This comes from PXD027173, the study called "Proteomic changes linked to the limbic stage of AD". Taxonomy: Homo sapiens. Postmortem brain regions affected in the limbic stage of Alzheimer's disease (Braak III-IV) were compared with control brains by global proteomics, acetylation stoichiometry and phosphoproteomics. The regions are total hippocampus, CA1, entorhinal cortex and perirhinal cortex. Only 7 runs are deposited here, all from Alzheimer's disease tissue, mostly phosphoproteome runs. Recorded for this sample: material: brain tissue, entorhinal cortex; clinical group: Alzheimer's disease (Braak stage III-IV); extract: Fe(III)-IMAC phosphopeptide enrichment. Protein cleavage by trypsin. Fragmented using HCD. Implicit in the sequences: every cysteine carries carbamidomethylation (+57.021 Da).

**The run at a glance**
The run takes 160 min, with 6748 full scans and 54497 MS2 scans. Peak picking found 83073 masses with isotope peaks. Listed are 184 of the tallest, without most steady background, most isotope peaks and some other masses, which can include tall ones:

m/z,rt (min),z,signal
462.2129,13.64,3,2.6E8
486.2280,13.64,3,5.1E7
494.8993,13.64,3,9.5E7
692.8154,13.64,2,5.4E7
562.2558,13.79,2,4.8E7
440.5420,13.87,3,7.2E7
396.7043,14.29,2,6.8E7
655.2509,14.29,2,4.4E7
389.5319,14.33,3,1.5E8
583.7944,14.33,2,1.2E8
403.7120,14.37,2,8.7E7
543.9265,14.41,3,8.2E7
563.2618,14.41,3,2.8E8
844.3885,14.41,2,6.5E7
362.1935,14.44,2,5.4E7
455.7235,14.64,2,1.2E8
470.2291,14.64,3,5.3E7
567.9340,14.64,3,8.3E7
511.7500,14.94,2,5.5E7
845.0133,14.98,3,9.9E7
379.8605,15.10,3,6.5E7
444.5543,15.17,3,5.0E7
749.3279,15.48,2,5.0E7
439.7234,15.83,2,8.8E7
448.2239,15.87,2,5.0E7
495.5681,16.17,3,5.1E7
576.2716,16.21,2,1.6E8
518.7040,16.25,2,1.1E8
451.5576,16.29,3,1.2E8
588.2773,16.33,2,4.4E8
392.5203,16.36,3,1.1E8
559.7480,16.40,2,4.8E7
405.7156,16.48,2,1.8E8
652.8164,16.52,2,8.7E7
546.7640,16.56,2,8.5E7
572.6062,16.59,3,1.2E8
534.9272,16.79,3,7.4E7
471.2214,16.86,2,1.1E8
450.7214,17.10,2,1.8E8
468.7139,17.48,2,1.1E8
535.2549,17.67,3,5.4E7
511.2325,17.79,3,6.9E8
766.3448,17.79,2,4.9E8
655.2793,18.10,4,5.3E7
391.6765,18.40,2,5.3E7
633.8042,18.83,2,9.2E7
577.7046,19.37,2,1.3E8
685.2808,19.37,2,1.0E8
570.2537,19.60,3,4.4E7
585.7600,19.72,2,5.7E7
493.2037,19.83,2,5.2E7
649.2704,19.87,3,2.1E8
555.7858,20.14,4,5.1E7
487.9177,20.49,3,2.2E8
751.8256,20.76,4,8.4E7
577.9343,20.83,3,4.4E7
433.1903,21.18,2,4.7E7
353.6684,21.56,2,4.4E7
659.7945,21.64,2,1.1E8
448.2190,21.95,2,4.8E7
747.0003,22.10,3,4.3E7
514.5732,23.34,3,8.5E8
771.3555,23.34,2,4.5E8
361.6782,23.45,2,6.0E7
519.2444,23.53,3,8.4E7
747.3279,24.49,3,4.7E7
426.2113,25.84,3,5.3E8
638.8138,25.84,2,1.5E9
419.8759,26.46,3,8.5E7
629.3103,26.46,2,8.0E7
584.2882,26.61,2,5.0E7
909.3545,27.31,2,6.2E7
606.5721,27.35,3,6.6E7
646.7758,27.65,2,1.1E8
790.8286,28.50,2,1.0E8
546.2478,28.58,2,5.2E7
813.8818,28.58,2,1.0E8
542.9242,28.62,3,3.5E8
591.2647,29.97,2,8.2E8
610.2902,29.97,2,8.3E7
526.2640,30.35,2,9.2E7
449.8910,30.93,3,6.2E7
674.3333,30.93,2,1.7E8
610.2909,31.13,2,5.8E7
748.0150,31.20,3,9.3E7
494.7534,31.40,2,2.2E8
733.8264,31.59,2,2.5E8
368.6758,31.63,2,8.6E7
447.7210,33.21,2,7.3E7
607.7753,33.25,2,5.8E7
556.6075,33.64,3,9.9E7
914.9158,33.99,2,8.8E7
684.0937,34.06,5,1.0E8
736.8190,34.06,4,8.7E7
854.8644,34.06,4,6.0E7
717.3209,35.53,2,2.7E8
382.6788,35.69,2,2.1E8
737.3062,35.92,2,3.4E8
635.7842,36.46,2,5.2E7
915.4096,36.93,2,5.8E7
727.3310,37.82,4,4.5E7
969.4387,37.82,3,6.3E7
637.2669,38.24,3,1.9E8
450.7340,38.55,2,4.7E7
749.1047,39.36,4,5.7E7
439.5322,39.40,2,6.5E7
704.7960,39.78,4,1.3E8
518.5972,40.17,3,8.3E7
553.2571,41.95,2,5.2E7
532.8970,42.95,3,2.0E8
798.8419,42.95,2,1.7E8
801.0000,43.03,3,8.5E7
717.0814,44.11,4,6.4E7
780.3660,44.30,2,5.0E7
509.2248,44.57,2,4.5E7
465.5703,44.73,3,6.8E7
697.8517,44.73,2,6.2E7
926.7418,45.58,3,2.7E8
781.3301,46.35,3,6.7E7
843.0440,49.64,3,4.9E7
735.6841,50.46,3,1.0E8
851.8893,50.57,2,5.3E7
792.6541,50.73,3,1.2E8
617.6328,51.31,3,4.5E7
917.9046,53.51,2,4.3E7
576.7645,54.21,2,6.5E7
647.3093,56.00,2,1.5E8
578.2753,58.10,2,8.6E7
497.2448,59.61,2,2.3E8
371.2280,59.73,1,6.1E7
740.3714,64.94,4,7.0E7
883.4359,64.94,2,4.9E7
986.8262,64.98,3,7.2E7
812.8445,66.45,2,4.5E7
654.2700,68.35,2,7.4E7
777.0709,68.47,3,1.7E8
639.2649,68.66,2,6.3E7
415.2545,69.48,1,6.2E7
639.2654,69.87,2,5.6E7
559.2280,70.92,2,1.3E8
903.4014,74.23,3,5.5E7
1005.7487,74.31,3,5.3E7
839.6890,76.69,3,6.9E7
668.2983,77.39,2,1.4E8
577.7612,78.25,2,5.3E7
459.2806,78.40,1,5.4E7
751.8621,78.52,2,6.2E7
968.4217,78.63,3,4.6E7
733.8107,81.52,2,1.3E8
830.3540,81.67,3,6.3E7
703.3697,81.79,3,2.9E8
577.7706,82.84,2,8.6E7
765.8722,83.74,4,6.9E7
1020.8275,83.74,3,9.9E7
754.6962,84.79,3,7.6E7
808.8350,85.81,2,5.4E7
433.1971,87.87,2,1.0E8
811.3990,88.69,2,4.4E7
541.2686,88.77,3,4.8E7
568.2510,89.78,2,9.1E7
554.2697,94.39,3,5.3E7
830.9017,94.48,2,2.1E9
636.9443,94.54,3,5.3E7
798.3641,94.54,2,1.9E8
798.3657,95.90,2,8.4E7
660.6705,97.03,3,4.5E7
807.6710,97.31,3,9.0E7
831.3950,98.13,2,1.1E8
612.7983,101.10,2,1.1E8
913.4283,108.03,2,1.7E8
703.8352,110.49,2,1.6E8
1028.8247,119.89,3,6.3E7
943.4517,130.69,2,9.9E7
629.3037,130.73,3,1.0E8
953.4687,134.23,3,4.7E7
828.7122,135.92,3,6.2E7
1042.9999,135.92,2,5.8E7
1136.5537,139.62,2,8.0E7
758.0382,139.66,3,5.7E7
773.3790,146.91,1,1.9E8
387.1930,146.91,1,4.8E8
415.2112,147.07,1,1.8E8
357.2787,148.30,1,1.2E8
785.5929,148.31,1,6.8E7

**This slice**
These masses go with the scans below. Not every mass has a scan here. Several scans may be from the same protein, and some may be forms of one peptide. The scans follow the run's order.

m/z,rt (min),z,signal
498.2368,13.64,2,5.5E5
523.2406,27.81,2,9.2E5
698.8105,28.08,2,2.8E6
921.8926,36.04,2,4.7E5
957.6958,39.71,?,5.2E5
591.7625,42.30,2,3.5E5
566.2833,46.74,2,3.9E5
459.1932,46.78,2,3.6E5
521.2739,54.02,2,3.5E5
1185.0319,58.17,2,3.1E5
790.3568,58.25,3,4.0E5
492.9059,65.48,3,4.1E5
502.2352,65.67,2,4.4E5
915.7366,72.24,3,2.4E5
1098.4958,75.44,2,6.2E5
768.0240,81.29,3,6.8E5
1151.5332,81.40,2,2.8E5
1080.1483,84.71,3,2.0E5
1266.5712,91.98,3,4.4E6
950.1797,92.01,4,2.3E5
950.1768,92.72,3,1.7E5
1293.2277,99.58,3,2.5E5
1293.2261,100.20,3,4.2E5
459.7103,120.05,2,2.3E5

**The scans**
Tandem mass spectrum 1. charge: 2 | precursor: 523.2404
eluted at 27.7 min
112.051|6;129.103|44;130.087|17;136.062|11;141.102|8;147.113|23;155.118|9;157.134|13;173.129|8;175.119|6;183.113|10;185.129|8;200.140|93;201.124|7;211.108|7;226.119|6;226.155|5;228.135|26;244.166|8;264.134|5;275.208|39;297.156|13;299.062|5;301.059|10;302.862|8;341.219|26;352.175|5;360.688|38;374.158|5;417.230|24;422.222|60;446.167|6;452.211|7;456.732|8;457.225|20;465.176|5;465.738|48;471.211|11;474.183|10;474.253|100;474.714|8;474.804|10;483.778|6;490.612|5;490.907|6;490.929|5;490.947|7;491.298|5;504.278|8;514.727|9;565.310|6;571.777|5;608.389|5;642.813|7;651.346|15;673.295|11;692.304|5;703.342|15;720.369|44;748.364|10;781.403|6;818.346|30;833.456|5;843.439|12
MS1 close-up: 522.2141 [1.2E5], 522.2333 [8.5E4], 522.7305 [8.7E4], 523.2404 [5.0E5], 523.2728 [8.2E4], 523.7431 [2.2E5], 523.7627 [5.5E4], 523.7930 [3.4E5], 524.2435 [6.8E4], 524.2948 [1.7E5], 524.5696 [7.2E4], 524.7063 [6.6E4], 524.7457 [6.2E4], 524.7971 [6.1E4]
Candidate: NIS(+79.97)FNDKK 99%
Peak labels: y1-18 129.103, y1-17 130.087, y1 147.113, a2 200.140, b2-17 211.108, b2 228.135, y2 275.208, b3-98 297.156, y6-98^2+ 360.688, y7-98^2+ 417.230, parent-98^2+ 474.253, y4 504.278, parent-17^2+ 514.727, y5 651.346, b6-98 673.295, y6-98 720.369, y6 818.346, y7-98 833.456

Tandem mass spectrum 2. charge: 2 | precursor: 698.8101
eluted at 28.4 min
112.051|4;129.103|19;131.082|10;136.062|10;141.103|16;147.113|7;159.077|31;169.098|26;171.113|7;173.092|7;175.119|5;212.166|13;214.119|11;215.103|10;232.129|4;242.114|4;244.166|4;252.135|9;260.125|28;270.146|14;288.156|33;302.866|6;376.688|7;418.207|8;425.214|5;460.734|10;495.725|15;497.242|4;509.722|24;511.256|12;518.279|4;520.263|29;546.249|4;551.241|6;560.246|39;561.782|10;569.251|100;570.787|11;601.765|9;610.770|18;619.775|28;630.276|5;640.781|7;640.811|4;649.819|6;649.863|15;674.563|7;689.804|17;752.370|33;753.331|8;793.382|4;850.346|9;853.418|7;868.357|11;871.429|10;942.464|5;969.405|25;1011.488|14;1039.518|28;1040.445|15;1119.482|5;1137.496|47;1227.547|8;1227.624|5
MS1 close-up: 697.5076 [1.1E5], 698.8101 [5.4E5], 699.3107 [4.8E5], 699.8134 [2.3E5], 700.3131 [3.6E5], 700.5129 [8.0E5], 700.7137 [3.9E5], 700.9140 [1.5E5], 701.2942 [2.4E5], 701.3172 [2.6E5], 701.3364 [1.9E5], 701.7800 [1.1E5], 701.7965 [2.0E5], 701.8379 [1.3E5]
Candidate: SATPATDGRAT(+79.97)PAT 99%
Peak labels: a2 131.082, int PA-28 141.103, b2 159.077, int PA 169.098, y2-18 173.092, a3 232.129, b3-18 242.114, b3 260.125, y3-18 270.146, y3 288.156, b6-18 511.256, y11-98^2+ 520.263, y11-18^2+ 560.246, y11^2+ 569.251, y12-98^2+ 570.787, y12-18^2+ 610.770, y12^2+ 619.775, b13-18^2+ 630.276, parent-98^2+ 649.819, parent-18^2+ 689.804, y7 753.331, y8-18 850.346, y8 868.357, y9-98 871.429, y10-98 942.464, y9 969.405, b11-98 1011.488, y11-98 1039.518, y10 1040.445, y11-18 1119.482, y11 1137.496

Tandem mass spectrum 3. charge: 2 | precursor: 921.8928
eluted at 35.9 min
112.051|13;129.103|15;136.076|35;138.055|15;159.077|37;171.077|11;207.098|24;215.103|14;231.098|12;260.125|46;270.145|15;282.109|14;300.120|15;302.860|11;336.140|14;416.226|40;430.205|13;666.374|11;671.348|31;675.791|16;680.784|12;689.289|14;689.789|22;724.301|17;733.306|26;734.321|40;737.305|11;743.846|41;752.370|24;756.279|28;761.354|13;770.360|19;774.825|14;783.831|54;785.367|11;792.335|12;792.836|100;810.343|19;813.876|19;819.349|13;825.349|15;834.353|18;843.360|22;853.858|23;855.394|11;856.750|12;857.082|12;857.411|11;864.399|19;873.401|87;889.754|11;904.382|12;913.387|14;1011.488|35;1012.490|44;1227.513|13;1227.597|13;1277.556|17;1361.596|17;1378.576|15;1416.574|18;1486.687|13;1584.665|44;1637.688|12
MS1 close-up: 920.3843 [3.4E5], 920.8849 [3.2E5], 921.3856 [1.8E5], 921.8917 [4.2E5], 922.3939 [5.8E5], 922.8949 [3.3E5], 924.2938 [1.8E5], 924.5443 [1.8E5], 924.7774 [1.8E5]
Against scan 2, the neutral mass is about 446.17 Da heavier. The peaks in common include that scan's b2 and b3. Moved by the same mass, divided by the ion's charge: that scan's y3 to 734.321 (y7 here), y11^2+ to 792.335 (y15^2+ here).
Candidate: SATPATDGRAT(+79.97)PATEEST 60%; alternatively SATPAT(+79.97)DGRATPATEEST 5%
The doubt is over which residue is modified.
Peak labels for the leading candidate: b2 159.077, y2 207.098, b3 260.125, int ATP 270.145, y3 336.140, int TDGR 430.205, y7 734.321, y15^2+ 792.335, b17-17^2+ 853.858, b9 857.411, parent-17^2+ 913.387, b11-98 1011.488, b13 1277.556

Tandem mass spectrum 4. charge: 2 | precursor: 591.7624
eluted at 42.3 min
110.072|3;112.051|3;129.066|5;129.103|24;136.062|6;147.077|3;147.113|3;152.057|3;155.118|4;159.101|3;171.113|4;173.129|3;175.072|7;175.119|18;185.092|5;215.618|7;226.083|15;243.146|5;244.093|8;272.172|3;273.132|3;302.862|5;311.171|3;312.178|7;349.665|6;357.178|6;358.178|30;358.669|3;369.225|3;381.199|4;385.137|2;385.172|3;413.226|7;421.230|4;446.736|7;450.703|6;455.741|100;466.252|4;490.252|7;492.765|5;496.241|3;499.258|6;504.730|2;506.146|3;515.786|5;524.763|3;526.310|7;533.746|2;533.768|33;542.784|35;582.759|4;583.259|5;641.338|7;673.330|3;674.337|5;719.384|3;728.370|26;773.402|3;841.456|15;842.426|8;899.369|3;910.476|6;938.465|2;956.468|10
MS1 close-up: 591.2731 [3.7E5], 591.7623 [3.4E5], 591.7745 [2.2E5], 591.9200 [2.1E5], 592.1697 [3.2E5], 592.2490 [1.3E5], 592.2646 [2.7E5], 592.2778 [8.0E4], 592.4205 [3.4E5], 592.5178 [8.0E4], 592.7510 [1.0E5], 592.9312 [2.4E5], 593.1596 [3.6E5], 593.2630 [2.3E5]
Candidate: SSS(+79.97)LSDLTHR 99%
Peak labels: immonium H 110.072, a2 147.077, b2 175.072, y1 175.119, b3-98 244.093, y2 312.178, b4-98 357.178, y3 413.226, y7^2+ 421.230, y8-98^2+ 455.741, y9-98^2+ 499.258, y8^2+ 504.730, y4 526.310, parent-18^2+ 582.759, parent-18^2+ 13C 583.259, y5 641.338, y6 728.370, y7 841.456, y8-98 910.476

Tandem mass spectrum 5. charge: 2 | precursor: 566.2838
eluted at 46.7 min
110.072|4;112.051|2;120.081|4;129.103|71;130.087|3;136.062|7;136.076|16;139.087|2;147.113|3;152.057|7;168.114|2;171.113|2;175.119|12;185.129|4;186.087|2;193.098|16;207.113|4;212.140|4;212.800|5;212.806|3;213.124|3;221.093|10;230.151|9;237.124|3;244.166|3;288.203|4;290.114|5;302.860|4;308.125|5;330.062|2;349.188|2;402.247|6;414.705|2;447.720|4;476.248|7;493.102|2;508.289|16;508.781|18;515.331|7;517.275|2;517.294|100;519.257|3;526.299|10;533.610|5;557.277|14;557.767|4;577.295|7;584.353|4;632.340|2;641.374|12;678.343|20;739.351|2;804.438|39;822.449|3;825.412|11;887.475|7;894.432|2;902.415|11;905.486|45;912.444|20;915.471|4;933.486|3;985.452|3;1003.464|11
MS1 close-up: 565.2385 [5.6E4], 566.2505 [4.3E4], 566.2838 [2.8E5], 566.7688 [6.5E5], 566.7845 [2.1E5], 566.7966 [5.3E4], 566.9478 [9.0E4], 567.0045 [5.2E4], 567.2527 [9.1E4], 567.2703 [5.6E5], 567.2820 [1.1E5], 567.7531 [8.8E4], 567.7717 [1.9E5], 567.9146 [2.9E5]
Candidate: KTYGS(+79.97)INLR 99%
Peak labels: immonium Y 136.076, y1 175.119, b2-18 212.140, b2-17 213.124, b2 230.151, y2 288.203, y3 402.247, y4 515.331, parent-98^2+ 517.294, b5-98 519.257, parent-18^2+ 557.277, parent-17^2+ 557.767, y5-98 584.353, b6-98 632.340, y6-98 641.374, y6 739.351, y7-98 804.438, y7 902.415, y8-98 905.486, y8-18 985.452, y8 1003.464
Looks chimeric with: GYSFTTTAER/2 at m/z 566.77, with b2 221.093, b3 308.125, y4 476.248, y5 577.295, y6 678.343, y7 825.412, y8 912.444

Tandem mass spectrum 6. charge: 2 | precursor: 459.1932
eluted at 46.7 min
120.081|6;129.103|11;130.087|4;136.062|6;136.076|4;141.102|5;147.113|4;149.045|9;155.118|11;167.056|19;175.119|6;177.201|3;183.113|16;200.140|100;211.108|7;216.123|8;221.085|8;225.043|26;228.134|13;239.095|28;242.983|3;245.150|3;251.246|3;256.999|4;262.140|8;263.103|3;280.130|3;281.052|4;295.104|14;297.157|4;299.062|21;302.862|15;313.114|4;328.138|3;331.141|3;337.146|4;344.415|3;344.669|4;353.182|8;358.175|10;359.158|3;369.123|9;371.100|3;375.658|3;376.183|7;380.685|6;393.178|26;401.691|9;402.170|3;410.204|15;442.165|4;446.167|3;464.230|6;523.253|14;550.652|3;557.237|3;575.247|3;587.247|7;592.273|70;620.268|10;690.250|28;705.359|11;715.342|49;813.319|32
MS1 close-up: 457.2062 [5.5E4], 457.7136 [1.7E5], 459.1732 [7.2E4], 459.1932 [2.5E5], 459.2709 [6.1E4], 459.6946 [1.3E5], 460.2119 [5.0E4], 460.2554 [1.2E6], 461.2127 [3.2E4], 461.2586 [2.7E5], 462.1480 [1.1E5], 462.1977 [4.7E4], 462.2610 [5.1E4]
Compared with scan 1, this peptide measures about 128.09 Da lighter. Shared peaks include that scan's b2 and y1. Shifted by that mass: scan 1's y4 to 376.183 (y3 here), y5 to 523.253 (y4 here), y6 to 690.250 (y5 here).
Candidate: NIS(+79.97)FNDK 99%
Peak labels: immonium F 120.081, y1-18 129.103, y1-17 130.087, y1 147.113, a2 200.140, b2-17 211.108, b2 228.134, y2 262.140, b3-98 297.157, y6-98^2+ 353.182, y3-18 358.175, y3-17 359.158, y3 376.183, y6^2+ 402.170, parent-98^2+ 410.204, y4 523.253, y5-98 592.273, y5 690.250, y6-98 705.359

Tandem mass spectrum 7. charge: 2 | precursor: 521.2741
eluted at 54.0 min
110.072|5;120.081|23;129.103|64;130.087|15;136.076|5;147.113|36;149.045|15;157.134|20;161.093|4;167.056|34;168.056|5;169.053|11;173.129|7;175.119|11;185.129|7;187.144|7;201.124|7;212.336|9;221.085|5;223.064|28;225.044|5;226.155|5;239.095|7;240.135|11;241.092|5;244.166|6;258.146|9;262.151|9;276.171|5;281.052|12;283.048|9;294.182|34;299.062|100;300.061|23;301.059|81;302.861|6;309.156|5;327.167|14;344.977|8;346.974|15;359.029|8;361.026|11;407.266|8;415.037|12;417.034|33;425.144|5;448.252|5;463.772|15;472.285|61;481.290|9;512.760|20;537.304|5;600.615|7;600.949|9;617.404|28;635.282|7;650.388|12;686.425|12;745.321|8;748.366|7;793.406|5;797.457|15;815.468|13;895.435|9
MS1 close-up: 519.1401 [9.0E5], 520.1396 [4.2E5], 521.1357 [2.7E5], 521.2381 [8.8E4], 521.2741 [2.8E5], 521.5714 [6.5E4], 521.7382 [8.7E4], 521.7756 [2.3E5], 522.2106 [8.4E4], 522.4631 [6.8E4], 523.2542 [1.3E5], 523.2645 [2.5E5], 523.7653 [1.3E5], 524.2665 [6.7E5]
Candidate: KES(+79.97)PLLFK 99%
Peak labels: immonium F 120.081, y1-18 129.103, y1-17 130.087, y1 147.113, b2-18 240.135, b2 258.146, y2-18 276.171, y2 294.182, b3-98 327.167, y3 407.266, b3 425.144, parent-98^2+ 472.285, parent-17^2+ 512.760, b5-98 537.304, y5 617.404, b5 635.282, b6-98 650.388, y6-98 686.425, b6 748.366, b7-98 797.457, y7-98 815.468, b7 895.435

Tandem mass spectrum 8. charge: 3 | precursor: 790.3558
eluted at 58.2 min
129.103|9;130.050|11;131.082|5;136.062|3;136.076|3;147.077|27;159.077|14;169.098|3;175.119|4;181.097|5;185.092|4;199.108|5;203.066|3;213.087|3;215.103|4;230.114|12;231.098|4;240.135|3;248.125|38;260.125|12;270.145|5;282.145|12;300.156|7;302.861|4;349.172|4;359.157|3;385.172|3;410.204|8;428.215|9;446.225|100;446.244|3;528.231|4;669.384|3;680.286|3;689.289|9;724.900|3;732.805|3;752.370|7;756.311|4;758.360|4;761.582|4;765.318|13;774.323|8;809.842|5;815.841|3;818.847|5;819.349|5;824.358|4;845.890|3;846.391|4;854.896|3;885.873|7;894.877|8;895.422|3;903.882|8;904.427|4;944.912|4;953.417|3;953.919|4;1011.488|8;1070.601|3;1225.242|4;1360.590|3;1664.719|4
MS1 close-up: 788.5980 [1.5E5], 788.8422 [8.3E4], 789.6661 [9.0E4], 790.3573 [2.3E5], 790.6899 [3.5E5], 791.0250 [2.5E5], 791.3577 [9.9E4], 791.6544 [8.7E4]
Candidate: SATPATDGRAT(+79.97)PATEESTVPTTQ 75%; alternatively SATPATDGRATPAT(+79.97)EESTVPTTQ 5%
The doubt is over which residue is modified.
Peak labels for the leading candidate: y1-17 130.050, a2 131.082, y1 147.077, b2 159.077, int PA 169.098, int TP-18 181.097, int TP 199.108, y2-18 230.114, y2-17 231.098, y2 248.125, b3 260.125, int ATP 270.145, int PTT-18 282.145, int PTT 300.156, y3 349.172, int PATD 385.172, b5-18 410.204, b5 428.215, y4 446.225, int PATEE 528.231, b16-18^2+ 809.842, b16^2+ 818.847, b16^2+ 13C 819.349, b18-18^2+ 903.882, b19-18^2+ 953.417, b19-18^2+ 13C 953.919, b11-98 1011.488, b14-18 1360.590

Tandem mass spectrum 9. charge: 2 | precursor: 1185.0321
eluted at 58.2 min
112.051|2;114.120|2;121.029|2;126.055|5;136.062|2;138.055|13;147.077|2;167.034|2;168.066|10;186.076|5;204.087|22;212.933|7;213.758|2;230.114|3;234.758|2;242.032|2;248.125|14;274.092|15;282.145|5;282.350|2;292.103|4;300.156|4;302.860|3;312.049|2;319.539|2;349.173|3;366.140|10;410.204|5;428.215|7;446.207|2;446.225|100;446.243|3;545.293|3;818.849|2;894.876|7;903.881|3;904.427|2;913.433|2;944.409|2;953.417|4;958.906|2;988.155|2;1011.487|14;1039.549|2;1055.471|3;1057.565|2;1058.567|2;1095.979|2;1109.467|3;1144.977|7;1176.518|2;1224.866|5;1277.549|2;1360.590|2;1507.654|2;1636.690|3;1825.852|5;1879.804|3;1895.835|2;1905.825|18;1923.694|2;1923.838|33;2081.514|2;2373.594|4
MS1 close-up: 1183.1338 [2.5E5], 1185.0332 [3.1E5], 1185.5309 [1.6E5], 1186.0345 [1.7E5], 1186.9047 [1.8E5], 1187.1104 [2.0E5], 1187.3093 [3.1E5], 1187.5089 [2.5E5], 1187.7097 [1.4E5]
Candidate: SATPATDGRAT(+79.97)PATEESTVPTTQ 80%; alternatively SAT(+79.97)PATDGRATPATEESTVPTTQ 10%; alternatively SATPAT(+79.97)DGRATPATEESTVPTTQ 5%
The doubt is over which residue is modified.
Peak labels for the leading candidate: y1 147.077, y2-18 230.114, y2 248.125, int PTT-18 282.145, int PTT 300.156, y3 349.173, b5-18 410.204, b5 428.215, y4 446.225, y5 545.293, b16^2+ 818.849, b18-18^2+ 903.881, b19-98^2+ 913.433, b19-18^2+ 953.417, b11-98 1011.487, y20^2+ 1055.471, b11 1109.467, parent-17^2+ 1176.518, b13 1277.549, b14-18 1360.590, b15 1507.654, b16 1636.690, b19-98 1825.852, a19 1895.835, b19-18 1905.825, b19 1923.838

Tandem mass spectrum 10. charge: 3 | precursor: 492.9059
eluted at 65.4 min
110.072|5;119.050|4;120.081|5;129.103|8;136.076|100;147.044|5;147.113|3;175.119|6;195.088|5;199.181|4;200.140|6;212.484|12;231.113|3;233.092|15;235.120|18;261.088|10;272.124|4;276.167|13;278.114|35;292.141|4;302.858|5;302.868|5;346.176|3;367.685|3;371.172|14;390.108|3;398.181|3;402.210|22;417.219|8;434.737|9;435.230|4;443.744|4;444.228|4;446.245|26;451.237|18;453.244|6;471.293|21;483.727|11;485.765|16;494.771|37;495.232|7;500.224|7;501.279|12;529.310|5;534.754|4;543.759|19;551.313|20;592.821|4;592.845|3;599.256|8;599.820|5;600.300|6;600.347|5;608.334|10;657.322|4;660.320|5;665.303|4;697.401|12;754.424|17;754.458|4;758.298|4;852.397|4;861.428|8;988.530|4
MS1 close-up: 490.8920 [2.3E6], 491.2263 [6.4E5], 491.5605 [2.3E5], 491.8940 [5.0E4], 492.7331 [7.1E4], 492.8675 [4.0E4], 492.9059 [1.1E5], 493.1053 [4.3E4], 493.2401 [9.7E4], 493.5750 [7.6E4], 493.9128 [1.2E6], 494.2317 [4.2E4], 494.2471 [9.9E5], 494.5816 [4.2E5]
Candidate: YNIPHGPVVGS(+79.97)TR 98%
Peak labels: immonium H 110.072, immonium Y 136.076, y1 175.119, int HG 195.088, int PH 235.120, b2-17 261.088, y2 276.167, b2 278.114, int PHG 292.141, y4-98 402.210, y9-98^2+ 446.245, y10-98^2+ 494.771, y9^2+ 495.232, y5-98 501.279, y10-18^2+ 534.754, y10^2+ 543.759, y11-98^2+ 551.313, y5 599.256, y11^2+ 600.300, y6-98 600.347, y12-98^2+ 608.334, y12^2+ 657.322, b6-17 665.303, y7-98 697.401, y8-98 754.424, y8 852.397, b8-17 861.428, y10-98 988.530

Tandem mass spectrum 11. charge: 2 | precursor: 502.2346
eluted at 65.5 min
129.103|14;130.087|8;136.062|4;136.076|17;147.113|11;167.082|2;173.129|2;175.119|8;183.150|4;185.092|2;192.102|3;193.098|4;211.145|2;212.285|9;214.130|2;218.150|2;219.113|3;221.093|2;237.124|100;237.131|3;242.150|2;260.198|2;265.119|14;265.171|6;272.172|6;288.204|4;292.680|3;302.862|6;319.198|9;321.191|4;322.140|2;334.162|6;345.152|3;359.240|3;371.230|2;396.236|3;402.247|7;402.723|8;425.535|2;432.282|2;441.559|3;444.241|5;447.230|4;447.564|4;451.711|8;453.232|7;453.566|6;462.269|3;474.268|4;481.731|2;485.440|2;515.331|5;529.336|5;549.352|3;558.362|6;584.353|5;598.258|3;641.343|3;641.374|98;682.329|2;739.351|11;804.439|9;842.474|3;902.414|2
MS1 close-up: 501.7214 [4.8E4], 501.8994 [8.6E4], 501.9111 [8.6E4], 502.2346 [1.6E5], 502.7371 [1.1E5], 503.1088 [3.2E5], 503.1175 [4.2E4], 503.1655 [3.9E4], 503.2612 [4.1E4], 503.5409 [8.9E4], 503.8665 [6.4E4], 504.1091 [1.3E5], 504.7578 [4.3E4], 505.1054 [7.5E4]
Relative to scan 5, this peptide measures about 128.10 Da lighter. The peaks in common include that scan's y1, y2, y3, y4, y6 and y7.
Candidate: TYGS(+79.97)INLR 99%
Peak labels: immonium Y 136.076, y1 175.119, int YG-28 193.098, int YG 221.093, a2 237.124, b2 265.119, y2 288.204, y5-98^2+ 292.680, y6-98^2+ 321.191, b3 322.140, y3 402.247, y7-98^2+ 402.723, y7^2+ 451.711, y4 515.331, y5-98 584.353, y6-98 641.374, y5 682.329, y6 739.351, y7-98 804.439, y7 902.414

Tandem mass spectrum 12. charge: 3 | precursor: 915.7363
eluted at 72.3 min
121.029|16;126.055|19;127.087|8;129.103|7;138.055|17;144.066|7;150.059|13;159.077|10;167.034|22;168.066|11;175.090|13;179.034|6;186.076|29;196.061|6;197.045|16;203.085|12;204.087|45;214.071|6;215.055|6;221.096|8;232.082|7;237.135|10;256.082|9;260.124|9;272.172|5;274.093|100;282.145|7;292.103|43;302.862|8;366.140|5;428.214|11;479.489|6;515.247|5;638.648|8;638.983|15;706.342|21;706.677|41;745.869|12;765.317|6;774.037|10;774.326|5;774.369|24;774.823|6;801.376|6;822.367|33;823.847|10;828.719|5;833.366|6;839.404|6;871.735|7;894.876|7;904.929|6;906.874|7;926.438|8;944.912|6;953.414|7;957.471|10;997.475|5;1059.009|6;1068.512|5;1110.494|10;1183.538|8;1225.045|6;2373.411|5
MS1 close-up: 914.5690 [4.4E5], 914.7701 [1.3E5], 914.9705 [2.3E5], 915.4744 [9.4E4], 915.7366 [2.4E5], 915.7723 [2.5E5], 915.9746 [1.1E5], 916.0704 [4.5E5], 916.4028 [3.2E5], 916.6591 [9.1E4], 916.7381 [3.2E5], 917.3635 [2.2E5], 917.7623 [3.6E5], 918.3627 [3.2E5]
Candidate: SATPATDGRATPATEES(+79.97)TVPTTQSSAM 25%; alternatively SATPATDGRAT(+79.97)PATEESTVPTTQSSAM 20%; alternatively SATPATDGRATPATEEST(+79.97)VPTTQSSAM 20%; alternatively SATPATDGRATPAT(+79.97)EESTVPTTQSSAM 15%
The doubt is over which residue is modified.
Peak labels for the leading candidate: y1 150.059, b2 159.077, y2-18 203.085, y2 221.096, b3 260.124, b5 428.214, b11^2+ 515.247, y8 822.367, b9-18 839.404, b19-18^2+ 953.414

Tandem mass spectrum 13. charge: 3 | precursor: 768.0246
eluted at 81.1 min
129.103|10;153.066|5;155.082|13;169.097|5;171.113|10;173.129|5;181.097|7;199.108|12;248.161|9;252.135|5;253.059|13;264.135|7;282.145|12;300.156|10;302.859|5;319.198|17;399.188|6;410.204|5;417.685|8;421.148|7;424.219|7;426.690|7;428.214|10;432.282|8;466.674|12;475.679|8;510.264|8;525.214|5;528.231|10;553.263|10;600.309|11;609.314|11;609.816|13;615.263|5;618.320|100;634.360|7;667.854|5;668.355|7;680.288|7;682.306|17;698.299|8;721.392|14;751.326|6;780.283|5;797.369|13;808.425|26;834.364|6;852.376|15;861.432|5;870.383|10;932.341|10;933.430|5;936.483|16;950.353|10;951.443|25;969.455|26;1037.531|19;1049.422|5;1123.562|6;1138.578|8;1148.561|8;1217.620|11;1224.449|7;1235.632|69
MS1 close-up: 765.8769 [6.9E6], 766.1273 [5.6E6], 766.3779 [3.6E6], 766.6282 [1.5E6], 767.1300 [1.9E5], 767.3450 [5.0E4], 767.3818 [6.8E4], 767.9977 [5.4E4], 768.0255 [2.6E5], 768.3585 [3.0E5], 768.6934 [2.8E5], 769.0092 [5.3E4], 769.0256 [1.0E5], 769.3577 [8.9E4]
Candidate: AT(+79.97)PATEESTVPTTQSSAMLATK 98%
Peak labels: y1-18 129.103, b2-98 155.082, int PA 169.097, int PT-28 171.113, int PT-18 181.097, int PT 199.108, y2 248.161, b3-98 252.135, b2 253.059, int PTT-18 282.145, int PTT 300.156, y3 319.198, int PATE 399.188, b4 421.148, b5-98 424.219, int PTTQ 428.214, y4 432.282, y10-18^2+ 510.264, int PATEE 528.231, b6-98 553.263, y12-18^2+ 609.314, y12-18^2+ 13C 609.816, int PATEES 615.263, y12^2+ 618.320, y6 634.360, y13^2+ 667.854, y13^2+ 13C 668.355, b7-98 682.306, y7 721.392, b7 780.283, y8 808.425, b9-98 870.383, y9 936.483, b9-18 950.353, b10-98 969.455, y10 1037.531, b10-18 1049.422, y11 1138.578, y12-18 1217.620, y12 1235.632

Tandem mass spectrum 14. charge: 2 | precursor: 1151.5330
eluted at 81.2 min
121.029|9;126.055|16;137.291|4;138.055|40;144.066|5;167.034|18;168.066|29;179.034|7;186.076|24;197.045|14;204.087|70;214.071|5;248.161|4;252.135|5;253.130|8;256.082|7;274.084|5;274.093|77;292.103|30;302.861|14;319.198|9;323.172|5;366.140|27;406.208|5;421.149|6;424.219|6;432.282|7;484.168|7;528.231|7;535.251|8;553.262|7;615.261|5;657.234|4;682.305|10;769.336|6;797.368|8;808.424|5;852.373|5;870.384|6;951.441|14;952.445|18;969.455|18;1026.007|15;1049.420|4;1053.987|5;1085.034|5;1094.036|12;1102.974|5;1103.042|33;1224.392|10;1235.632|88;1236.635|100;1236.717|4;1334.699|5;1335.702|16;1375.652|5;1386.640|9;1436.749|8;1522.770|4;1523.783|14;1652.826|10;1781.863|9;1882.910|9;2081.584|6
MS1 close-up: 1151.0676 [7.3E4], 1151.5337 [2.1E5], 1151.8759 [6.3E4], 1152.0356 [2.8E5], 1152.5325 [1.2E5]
The same neutral mass as scan 13, in a different charge state and at about the same time. Recurring here: scan 13's b4, y2, y3, y4, y8 and y12.
Candidate: AT(+79.97)PATEESTVPTTQSSAMLATK 95%
Peak labels: y2 248.161, b3-98 252.135, y3 319.198, b4-98 323.172, b4 421.149, b5-98 424.219, y4 432.282, int PATEE 528.231, b6-98 553.262, int PATEES 615.261, b7-98 682.305, b8-98 769.336, y8 808.424, b9-98 870.384, b10-98 969.455, b10-18 1049.420, y12 1235.632, y12 13C 1236.635, y13 1334.699, y15 1522.770

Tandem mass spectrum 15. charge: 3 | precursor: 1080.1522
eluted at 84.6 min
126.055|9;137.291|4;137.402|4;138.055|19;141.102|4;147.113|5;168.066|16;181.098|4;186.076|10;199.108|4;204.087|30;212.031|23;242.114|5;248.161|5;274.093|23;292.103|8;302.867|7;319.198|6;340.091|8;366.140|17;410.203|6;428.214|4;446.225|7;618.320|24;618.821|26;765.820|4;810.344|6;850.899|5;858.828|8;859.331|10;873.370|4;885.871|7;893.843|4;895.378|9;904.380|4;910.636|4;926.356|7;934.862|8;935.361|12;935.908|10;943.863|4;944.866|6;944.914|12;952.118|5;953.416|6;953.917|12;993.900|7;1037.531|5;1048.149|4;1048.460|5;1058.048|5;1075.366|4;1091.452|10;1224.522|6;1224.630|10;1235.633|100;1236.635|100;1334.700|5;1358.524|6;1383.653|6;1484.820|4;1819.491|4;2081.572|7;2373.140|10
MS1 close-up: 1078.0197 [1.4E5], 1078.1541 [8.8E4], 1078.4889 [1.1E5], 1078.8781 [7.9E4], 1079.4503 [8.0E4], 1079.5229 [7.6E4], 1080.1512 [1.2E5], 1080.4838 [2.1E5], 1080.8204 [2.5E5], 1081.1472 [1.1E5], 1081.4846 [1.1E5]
Candidate: S(+79.97)ATPATDGRAT(+79.97)PATEESTVPTTQSSAMLATK 45%; alternatively SAT(+79.97)PATDGRAT(+79.97)PATEESTVPTTQSSAMLATK 25%; alternatively S(+79.97)ATPAT(+79.97)DGRATPATEESTVPTTQSSAMLATK 10%
The doubt is over which residue is modified.
Peak labels for the leading candidate: y1 147.113, b3-98 242.114, y2 248.161, y3 319.198, b3 340.091, b5-98 410.203, int PTTQ 428.214, y12^2+ 618.320, y12^2+ 13C 618.821, b16^2+ 858.828, b16^2+ 13C 859.331, b18-18^2+ 943.863, b19-98^2+ 953.416, b19-98^2+ 13C 953.917, b19-17^2+ 993.900, y10 1037.531, b11-98 1091.452, y12 1235.633, y12 13C 1236.635, y13 1334.700

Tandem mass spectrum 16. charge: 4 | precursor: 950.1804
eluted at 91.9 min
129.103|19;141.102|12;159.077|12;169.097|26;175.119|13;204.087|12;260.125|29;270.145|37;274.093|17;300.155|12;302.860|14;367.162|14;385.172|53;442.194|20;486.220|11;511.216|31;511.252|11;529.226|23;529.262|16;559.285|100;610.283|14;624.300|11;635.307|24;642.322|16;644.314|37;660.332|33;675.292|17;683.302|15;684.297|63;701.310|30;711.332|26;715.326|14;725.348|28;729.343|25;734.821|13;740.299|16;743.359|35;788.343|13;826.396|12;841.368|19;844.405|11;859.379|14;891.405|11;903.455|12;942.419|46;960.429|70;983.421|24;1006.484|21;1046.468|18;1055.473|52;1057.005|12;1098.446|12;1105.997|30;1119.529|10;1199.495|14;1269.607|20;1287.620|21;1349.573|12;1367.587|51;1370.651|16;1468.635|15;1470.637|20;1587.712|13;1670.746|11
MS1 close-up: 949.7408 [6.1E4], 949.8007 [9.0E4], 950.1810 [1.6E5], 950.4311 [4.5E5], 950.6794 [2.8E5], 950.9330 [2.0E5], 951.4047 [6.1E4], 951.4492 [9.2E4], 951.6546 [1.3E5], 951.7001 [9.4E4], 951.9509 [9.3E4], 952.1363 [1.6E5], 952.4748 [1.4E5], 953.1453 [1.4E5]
Candidate: SATPATDGSATPATDGSVTPATDGSITPATDGSVT(+79.97)PATDR 85%; alternatively SATPATDGSATPATDGSVTPATDGSITPATDGS(+79.97)VTPATDR 5%
The doubt is over which residue is modified.
Peak labels for the leading candidate: int PA-28 141.102, b2 159.077, int PA 169.097, y1 175.119, b3 260.125, int ATP 270.145, int PATD 385.172, int PATDG 442.194, b6-18 511.252, int PATDGS 529.226, b6 529.262, y5 559.285, y13-98^2+ 635.307, y6-98 642.322, y13-18^2+ 675.292, b8-18 683.302, y13^2+ 684.297, b8 701.310, y14^2+ 734.821, y6 740.299, b9 788.343, b10-18 841.368, b10 859.379, b11-18 942.419, b11 960.429, y9 983.421, y21-98^2+ 1006.484, y21-18^2+ 1046.468, y21^2+ 1055.473, y22-98^2+ 1057.005, y10 1098.446, y22^2+ 1105.997, y11 1199.495, y13-98 1269.607, y13-18 1349.573, y13 1367.587, y14-98 1370.651, y14 1468.635, b17-18 1470.637, b18 1587.712, b19-18 1670.746

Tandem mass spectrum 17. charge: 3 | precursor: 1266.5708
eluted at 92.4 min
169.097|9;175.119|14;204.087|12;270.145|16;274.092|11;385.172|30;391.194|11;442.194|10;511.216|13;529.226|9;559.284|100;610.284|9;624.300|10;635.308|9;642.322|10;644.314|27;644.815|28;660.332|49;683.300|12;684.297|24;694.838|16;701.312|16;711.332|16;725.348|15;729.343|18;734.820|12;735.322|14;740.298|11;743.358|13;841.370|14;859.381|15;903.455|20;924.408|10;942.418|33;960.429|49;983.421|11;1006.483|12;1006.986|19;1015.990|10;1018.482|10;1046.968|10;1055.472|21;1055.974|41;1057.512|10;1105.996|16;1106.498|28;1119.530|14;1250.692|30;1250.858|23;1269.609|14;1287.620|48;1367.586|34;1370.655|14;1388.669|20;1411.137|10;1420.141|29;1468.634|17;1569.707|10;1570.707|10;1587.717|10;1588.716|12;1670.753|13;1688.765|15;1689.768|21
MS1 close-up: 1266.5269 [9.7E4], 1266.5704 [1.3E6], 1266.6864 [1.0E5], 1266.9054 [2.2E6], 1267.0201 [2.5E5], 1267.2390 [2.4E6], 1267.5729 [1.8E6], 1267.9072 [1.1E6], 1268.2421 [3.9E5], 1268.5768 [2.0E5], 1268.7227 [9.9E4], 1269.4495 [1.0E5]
Same neutral mass as scan 16, in a different charge state and at about the same time. A modification may sit on another residue here, which would move the fragments between the two sites. Shared peaks include that scan's b11, b18, y1, y5, y14, y14^2+, y21^2+ and y22^2+.
Candidate: SATPATDGSATPATDGSVTPATDGSIT(+79.97)PATDGSVTPATDR 65%; alternatively SATPATDGSATPATDGSVTPATDGSITPAT(+79.97)DGSVTPATDR 10%; alternatively SATPATDGSATPATDGSVTPATDGS(+79.97)ITPATDGSVTPATDR 10%; alternatively SATPATDGSATPATDGSVTPAT(+79.97)DGSITPATDGSVTPATDR 5%
The doubt is over which residue is modified.
Peak labels for the leading candidate: int PA 169.097, y1 175.119, int ATP 270.145, int PATD 385.172, y3 391.194, int PATDG 442.194, int PATDGS 529.226, y5 559.284, y13-18^2+ 635.308, y6-18 642.322, y13^2+ 644.314, y13^2+ 13C 644.815, y6 660.332, b8-18 683.300, b8 701.312, y14^2+ 734.820, y14^2+ 13C 735.322, b10-18 841.370, b10 859.381, y9 903.455, b11-18 942.418, b11 960.429, y21-98^2+ 1006.483, y21-98^2+ 13C 1006.986, y10 1018.482, y21-17^2+ 1046.968, y21^2+ 1055.472, y21^2+ 13C 1055.974, y22^2+ 1105.996, y22^2+ 13C 1106.498, y11 1119.530, y13-18 1269.609, y13 1287.620, y14-98 1370.655, y29-17^2+ 1411.137, y14 1468.634, b18-18 1569.707, b18-18 13C 1570.707, b18 1587.717, b18 13C 1588.716, b19-18 1670.753, b19 1688.765, b19 13C 1689.768

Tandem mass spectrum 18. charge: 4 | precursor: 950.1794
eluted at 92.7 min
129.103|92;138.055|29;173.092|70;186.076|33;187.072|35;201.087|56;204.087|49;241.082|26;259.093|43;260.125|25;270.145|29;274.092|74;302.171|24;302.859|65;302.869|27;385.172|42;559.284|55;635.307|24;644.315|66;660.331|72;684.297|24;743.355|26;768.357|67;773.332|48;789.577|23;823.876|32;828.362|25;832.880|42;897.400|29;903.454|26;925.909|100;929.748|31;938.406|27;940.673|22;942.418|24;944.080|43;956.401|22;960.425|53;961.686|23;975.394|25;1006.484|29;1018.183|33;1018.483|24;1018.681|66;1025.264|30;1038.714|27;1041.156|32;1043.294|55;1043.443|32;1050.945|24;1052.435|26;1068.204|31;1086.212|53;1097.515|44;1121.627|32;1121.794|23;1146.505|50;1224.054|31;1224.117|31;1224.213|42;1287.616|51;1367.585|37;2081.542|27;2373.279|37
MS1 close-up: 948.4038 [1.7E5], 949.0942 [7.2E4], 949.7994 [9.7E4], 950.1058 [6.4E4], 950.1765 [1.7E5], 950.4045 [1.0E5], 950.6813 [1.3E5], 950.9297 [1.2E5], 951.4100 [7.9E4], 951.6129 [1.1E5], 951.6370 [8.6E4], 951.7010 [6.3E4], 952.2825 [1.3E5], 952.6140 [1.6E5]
Candidate: SATPATDGSATPATDGSVTPATDGSITPAT(+79.97)DGSVTPATDR 35%; alternatively SATPATDGSATPATDGSVTPATDGS(+79.97)ITPATDGSVTPATDR 10%; alternatively SATPATDGSATPATDGSVTPATDGSIT(+79.97)PATDGSVTPATDR 5%
The doubt is over which residue is modified.
Peak labels for the leading candidate: b3 260.125, y5 559.284, y13-98^2+ 635.307, y6 660.331, y13^2+ 684.297, y9 903.454, b11-18 942.418, b11 960.425, y21-98^2+ 1006.484, y10 1018.483, y13 1367.585

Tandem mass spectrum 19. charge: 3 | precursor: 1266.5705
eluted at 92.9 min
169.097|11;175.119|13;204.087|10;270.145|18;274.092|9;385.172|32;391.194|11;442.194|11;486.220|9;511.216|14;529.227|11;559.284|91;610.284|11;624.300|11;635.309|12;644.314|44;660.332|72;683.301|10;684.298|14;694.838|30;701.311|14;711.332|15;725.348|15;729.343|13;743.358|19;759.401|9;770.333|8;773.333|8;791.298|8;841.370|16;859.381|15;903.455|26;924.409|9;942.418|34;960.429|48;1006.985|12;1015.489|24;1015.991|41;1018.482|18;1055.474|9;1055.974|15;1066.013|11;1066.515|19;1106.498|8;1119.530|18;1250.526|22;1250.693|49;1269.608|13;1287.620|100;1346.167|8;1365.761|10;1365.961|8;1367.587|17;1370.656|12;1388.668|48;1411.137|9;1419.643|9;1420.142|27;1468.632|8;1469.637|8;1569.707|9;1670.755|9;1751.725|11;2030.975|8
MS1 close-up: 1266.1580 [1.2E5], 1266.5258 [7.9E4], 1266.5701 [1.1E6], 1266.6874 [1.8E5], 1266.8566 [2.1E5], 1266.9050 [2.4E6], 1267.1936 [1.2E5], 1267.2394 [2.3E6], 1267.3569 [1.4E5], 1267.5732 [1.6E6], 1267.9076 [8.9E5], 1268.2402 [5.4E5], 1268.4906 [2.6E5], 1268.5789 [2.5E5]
Candidate: SATPATDGSATPATDGS(+79.97)VTPATDGSITPATDGSVTPATDR 45%; alternatively SATPATDGSATPAT(+79.97)DGSVTPATDGSITPATDGSVTPATDR 40%; alternatively SATPATDGSATPATDGSVT(+79.97)PATDGSITPATDGSVTPATDR 5%
The doubt is over which residue is modified.
Peak labels for the leading candidate: int PA 169.097, y1 175.119, int ATP 270.145, int PATD 385.172, y3 391.194, int PATDG 442.194, int PATDGS 529.227, y5 559.284, y13-18^2+ 635.309, y13^2+ 644.314, y6 660.332, b8-18 683.301, y14^2+ 694.838, b8 701.311, y7 759.401, b9-18 770.333, b10-18 841.370, b10 859.381, y9 903.455, b11-18 942.418, b11 960.429, y21-17^2+ 1006.985, y21^2+ 1015.489, y21^2+ 13C 1015.991, y10 1018.482, y22^2+ 1066.013, y22^2+ 13C 1066.515, y11 1119.530, y13-18 1269.608, y13 1287.620, y14-18 1370.656, y14 1388.668, y29-17^2+ 1411.137, y29^2+ 1419.643, y29^2+ 13C 1420.142, b18-98 1569.707, b19-98 1670.755

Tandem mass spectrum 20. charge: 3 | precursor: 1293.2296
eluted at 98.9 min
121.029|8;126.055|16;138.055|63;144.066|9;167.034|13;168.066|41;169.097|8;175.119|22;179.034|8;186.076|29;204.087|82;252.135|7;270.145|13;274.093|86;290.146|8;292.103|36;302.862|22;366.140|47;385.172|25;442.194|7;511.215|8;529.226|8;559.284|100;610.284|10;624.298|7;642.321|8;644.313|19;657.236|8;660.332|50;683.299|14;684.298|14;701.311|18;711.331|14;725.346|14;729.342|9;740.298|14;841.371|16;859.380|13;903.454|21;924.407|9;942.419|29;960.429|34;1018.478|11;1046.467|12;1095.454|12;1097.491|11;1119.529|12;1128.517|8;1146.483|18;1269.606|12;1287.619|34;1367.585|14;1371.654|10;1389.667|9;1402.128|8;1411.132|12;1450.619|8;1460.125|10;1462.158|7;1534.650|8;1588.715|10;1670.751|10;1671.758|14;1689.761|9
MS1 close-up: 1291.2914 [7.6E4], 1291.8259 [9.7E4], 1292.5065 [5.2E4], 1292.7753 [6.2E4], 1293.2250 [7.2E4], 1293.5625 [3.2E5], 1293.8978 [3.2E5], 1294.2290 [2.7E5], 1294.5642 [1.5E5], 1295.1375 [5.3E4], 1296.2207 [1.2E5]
Candidate: SATPATDGSATPATDGSVTPATDGS(+79.97)IT(+79.97)PATDGSVTPATDR 40%; alternatively SATPATDGSATPATDGSVTPATDGSIT(+79.97)PAT(+79.97)DGSVTPATDR 20%; alternatively SATPATDGSATPATDGSVTPAT(+79.97)DGSIT(+79.97)PATDGSVTPATDR 20%
The doubt is over which residue is modified.
Peak labels for the leading candidate: y1 175.119, int ATP-18 252.135, int ATP 270.145, y2 290.146, int PATD 385.172, int PATDG 442.194, int PATDGS 529.226, y5 559.284, y6-18 642.321, y13^2+ 644.313, y6 660.332, b8-18 683.299, b8 701.311, b10-18 841.371, b10 859.380, y9 903.454, b11-18 942.419, b11 960.429, y10 1018.478, y21-98^2+ 1046.467, y21^2+ 1095.454, y11 1119.529, b13 1128.517, y13-18 1269.606, y13 1287.619, y14-18 1450.619, b19-18 1670.751, b19-18 13C 1671.758

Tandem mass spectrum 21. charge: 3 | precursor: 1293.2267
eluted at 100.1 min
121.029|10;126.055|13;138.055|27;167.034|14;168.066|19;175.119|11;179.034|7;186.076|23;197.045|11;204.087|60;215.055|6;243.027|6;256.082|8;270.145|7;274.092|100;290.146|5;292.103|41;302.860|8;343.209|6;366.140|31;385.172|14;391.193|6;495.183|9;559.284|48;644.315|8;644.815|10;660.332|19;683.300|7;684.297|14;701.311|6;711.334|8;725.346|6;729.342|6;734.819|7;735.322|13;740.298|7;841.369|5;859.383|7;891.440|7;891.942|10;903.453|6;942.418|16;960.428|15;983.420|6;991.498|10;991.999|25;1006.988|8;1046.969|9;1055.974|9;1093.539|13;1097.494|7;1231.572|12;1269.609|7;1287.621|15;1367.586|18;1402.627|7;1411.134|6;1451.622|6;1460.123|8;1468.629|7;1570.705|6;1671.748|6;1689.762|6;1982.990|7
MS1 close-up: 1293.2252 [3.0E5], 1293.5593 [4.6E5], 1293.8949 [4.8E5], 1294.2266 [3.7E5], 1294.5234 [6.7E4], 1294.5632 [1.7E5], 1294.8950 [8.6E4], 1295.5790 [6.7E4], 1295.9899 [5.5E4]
Candidate: SATPATDGSATPATDGSVT(+79.97)PATDGSITPATDGS(+79.97)VTPATDR 25%; alternatively SATPATDGSATPATDGSVT(+79.97)PATDGSITPAT(+79.97)DGSVTPATDR 10%; alternatively SATPATDGSATPATDGS(+79.97)VTPATDGSITPATDGS(+79.97)VTPATDR 10%; alternatively SATPATDGSATPAT(+79.97)DGSVTPATDGSITPATDGS(+79.97)VTPATDR 5%
The doubt is over which residue is modified.
Peak labels for the leading candidate: y1 175.119, int ATP 270.145, y2 290.146, int PATD 385.172, y3 391.193, y5 559.284, y6 660.332, b8-18 683.300, y13^2+ 684.297, b8 701.311, y14^2+ 734.819, b10-18 841.369, b10 859.383, b11-18 942.418, b11 960.428, y9 983.420, y21-17^2+ 1046.969, y13-98 1269.609, y13 1367.586, y14 1468.629

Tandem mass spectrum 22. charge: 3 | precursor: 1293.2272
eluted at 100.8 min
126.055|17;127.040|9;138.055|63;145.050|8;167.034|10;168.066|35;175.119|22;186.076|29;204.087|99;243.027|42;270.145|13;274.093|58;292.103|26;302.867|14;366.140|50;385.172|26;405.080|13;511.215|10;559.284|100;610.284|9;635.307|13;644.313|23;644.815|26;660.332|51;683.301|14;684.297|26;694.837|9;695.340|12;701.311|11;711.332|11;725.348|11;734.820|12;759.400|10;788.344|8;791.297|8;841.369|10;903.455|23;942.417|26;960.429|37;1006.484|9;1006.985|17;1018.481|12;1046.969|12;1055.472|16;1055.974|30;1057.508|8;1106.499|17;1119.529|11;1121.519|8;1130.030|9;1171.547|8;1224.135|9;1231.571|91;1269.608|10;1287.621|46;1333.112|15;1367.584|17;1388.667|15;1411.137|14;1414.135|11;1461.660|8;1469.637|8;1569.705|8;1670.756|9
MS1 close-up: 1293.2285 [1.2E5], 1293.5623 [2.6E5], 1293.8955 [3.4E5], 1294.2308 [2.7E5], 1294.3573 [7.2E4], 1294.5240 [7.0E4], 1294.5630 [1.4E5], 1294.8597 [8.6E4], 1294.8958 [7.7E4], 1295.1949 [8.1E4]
Candidate: SATPATDGSATPATDGSVT(+79.97)PATDGS(+79.97)ITPATDGSVTPATDR 25%; alternatively SATPATDGSATPATDGS(+79.97)VTPATDGS(+79.97)ITPATDGSVTPATDR 20%; alternatively SATPATDGSATPAT(+79.97)DGSVTPATDGS(+79.97)ITPATDGSVTPATDR 15%; alternatively SATPATDGSATPATDGSVT(+79.97)PAT(+79.97)DGSITPATDGSVTPATDR 10%
The doubt is over which residue is modified.
Peak labels for the leading candidate: y1 175.119, int ATP 270.145, int PATD 385.172, y5 559.284, y13-18^2+ 635.307, y13^2+ 644.313, y13^2+ 13C 644.815, y6 660.332, b8-18 683.301, y14^2+ 694.837, y14^2+ 13C 695.340, b8 701.311, y7 759.400, b9 788.344, b10-18 841.369, y9 903.455, b11-18 942.417, b11 960.429, y21-98^2+ 1006.484, y21-98^2+ 13C 1006.985, y10 1018.481, y21^2+ 1055.472, y21^2+ 13C 1055.974, y11 1119.529, y13-18 1269.608, y13 1287.621, y14 1388.667, b18-18 1569.705, b19-98 1670.756

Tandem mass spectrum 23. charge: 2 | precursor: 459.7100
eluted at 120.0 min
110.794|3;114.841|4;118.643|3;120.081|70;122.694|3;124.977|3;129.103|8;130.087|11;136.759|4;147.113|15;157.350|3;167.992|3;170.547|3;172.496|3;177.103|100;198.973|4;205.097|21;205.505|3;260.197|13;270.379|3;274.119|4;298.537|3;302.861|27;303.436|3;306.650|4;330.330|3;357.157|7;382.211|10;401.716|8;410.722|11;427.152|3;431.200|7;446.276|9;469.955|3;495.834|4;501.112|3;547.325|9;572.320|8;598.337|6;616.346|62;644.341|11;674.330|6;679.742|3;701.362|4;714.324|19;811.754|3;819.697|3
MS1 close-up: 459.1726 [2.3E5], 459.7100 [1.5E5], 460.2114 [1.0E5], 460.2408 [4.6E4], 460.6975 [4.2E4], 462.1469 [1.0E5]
Candidate: GFS(+79.97)TWLK 99%
Peak labels: immonium F 120.081, y1-18 129.103, y1-17 130.087, y1 147.113, a2 177.103, b2 205.097, y2 260.197, b3-98 274.119, y6-98^2+ 382.211, parent-98^2+ 410.722, y6^2+ 431.200, y3 446.276, y4 547.325, y5-98 616.346, b6-98 674.330, y5 714.324

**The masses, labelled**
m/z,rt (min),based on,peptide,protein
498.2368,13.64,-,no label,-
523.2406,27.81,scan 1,NIS(+79.97)FNDKK,MSN (or a close relative)
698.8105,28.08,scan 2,SATPATDGRAT(+79.97)PAT,CAMKV
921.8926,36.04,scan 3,SATPATDGRAT(+79.97)PATEEST (uncertain),"CAMKV, if the peptide is right"
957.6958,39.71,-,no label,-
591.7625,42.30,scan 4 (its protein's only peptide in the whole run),SSS(+79.97)LSDLTHR,EEIG1 (rests on one peptide)
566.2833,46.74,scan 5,KTYGS(+79.97)INLR,TMEM74B
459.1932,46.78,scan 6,NIS(+79.97)FNDK,MSN (or a close relative)
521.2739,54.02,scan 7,KES(+79.97)PLLFK,MSN
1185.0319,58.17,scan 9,SATPATDGRAT(+79.97)PATEESTVPTTQ (site uncertain),CAMKV
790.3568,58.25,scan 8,SATPATDGRAT(+79.97)PATEESTVPTTQ (uncertain),"CAMKV, if the peptide is right"
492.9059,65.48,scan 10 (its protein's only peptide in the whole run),YNIPHGPVVGS(+79.97)TR,EMD (rests on one peptide)
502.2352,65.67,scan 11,TYGS(+79.97)INLR,TMEM74B
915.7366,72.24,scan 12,SATPATDGRATPATEES(+79.97)TVPTTQSSAM (only a guess),"CAMKV, if the peptide is right"
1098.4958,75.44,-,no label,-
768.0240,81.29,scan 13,AT(+79.97)PATEESTVPTTQSSAMLATK,CAMKV
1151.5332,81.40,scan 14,AT(+79.97)PATEESTVPTTQSSAMLATK,CAMKV
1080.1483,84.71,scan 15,S(+79.97)ATPATDGRAT(+79.97)PATEESTVPTTQSSAMLATK (only a guess),"CAMKV, if the peptide is right"
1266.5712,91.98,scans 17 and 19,SATPATDGSATPATDGSVTPATDGSIT(+79.97)PATDGSVTPATDR (site uncertain),CAMKV
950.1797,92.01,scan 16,SATPATDGSATPATDGSVTPATDGSITPATDGSVT(+79.97)PATDR (site uncertain),CAMKV
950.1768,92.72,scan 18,SATPATDGSATPATDGSVTPATDGSITPAT(+79.97)DGSVTPATDR (only a guess),"CAMKV, if the peptide is right"
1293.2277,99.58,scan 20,SATPATDGSATPATDGSVTPATDGS(+79.97)IT(+79.97)PATDGSVTPATDR (only a guess),"CAMKV, if the peptide is right"
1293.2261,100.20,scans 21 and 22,SATPATDGSATPATDGSVT(+79.97)PATDGS(+79.97)ITPATDGSVTPATDR (only a guess),"CAMKV, if the peptide is right"
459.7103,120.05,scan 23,GFS(+79.97)TWLK,MSN

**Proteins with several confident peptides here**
- Scans 1, 6, 7 and 23: 4 peptides of Moesin (MSN, P26038). These scans cover residues 54-60, 72-79 and 247-254 of its 577 residues. 2 of the peptides could also come from a close relative.
- Scans 2, 9, 13, 14, 16, 17 and 19: 4 peptides of CaM kinase-like vesicle-associated protein (CAMKV, Q8NCB2). These scans cover residues 385-455 of its 501 residues. Scans 3, 8, 12, 15, 18, 20, 21 and 22 may belong here too.
- Scans 5 and 11: 2 peptides of Transmembrane protein 74B (TMEM74B, Q9NUR3). These scans cover residues 218-226 of its 256 residues.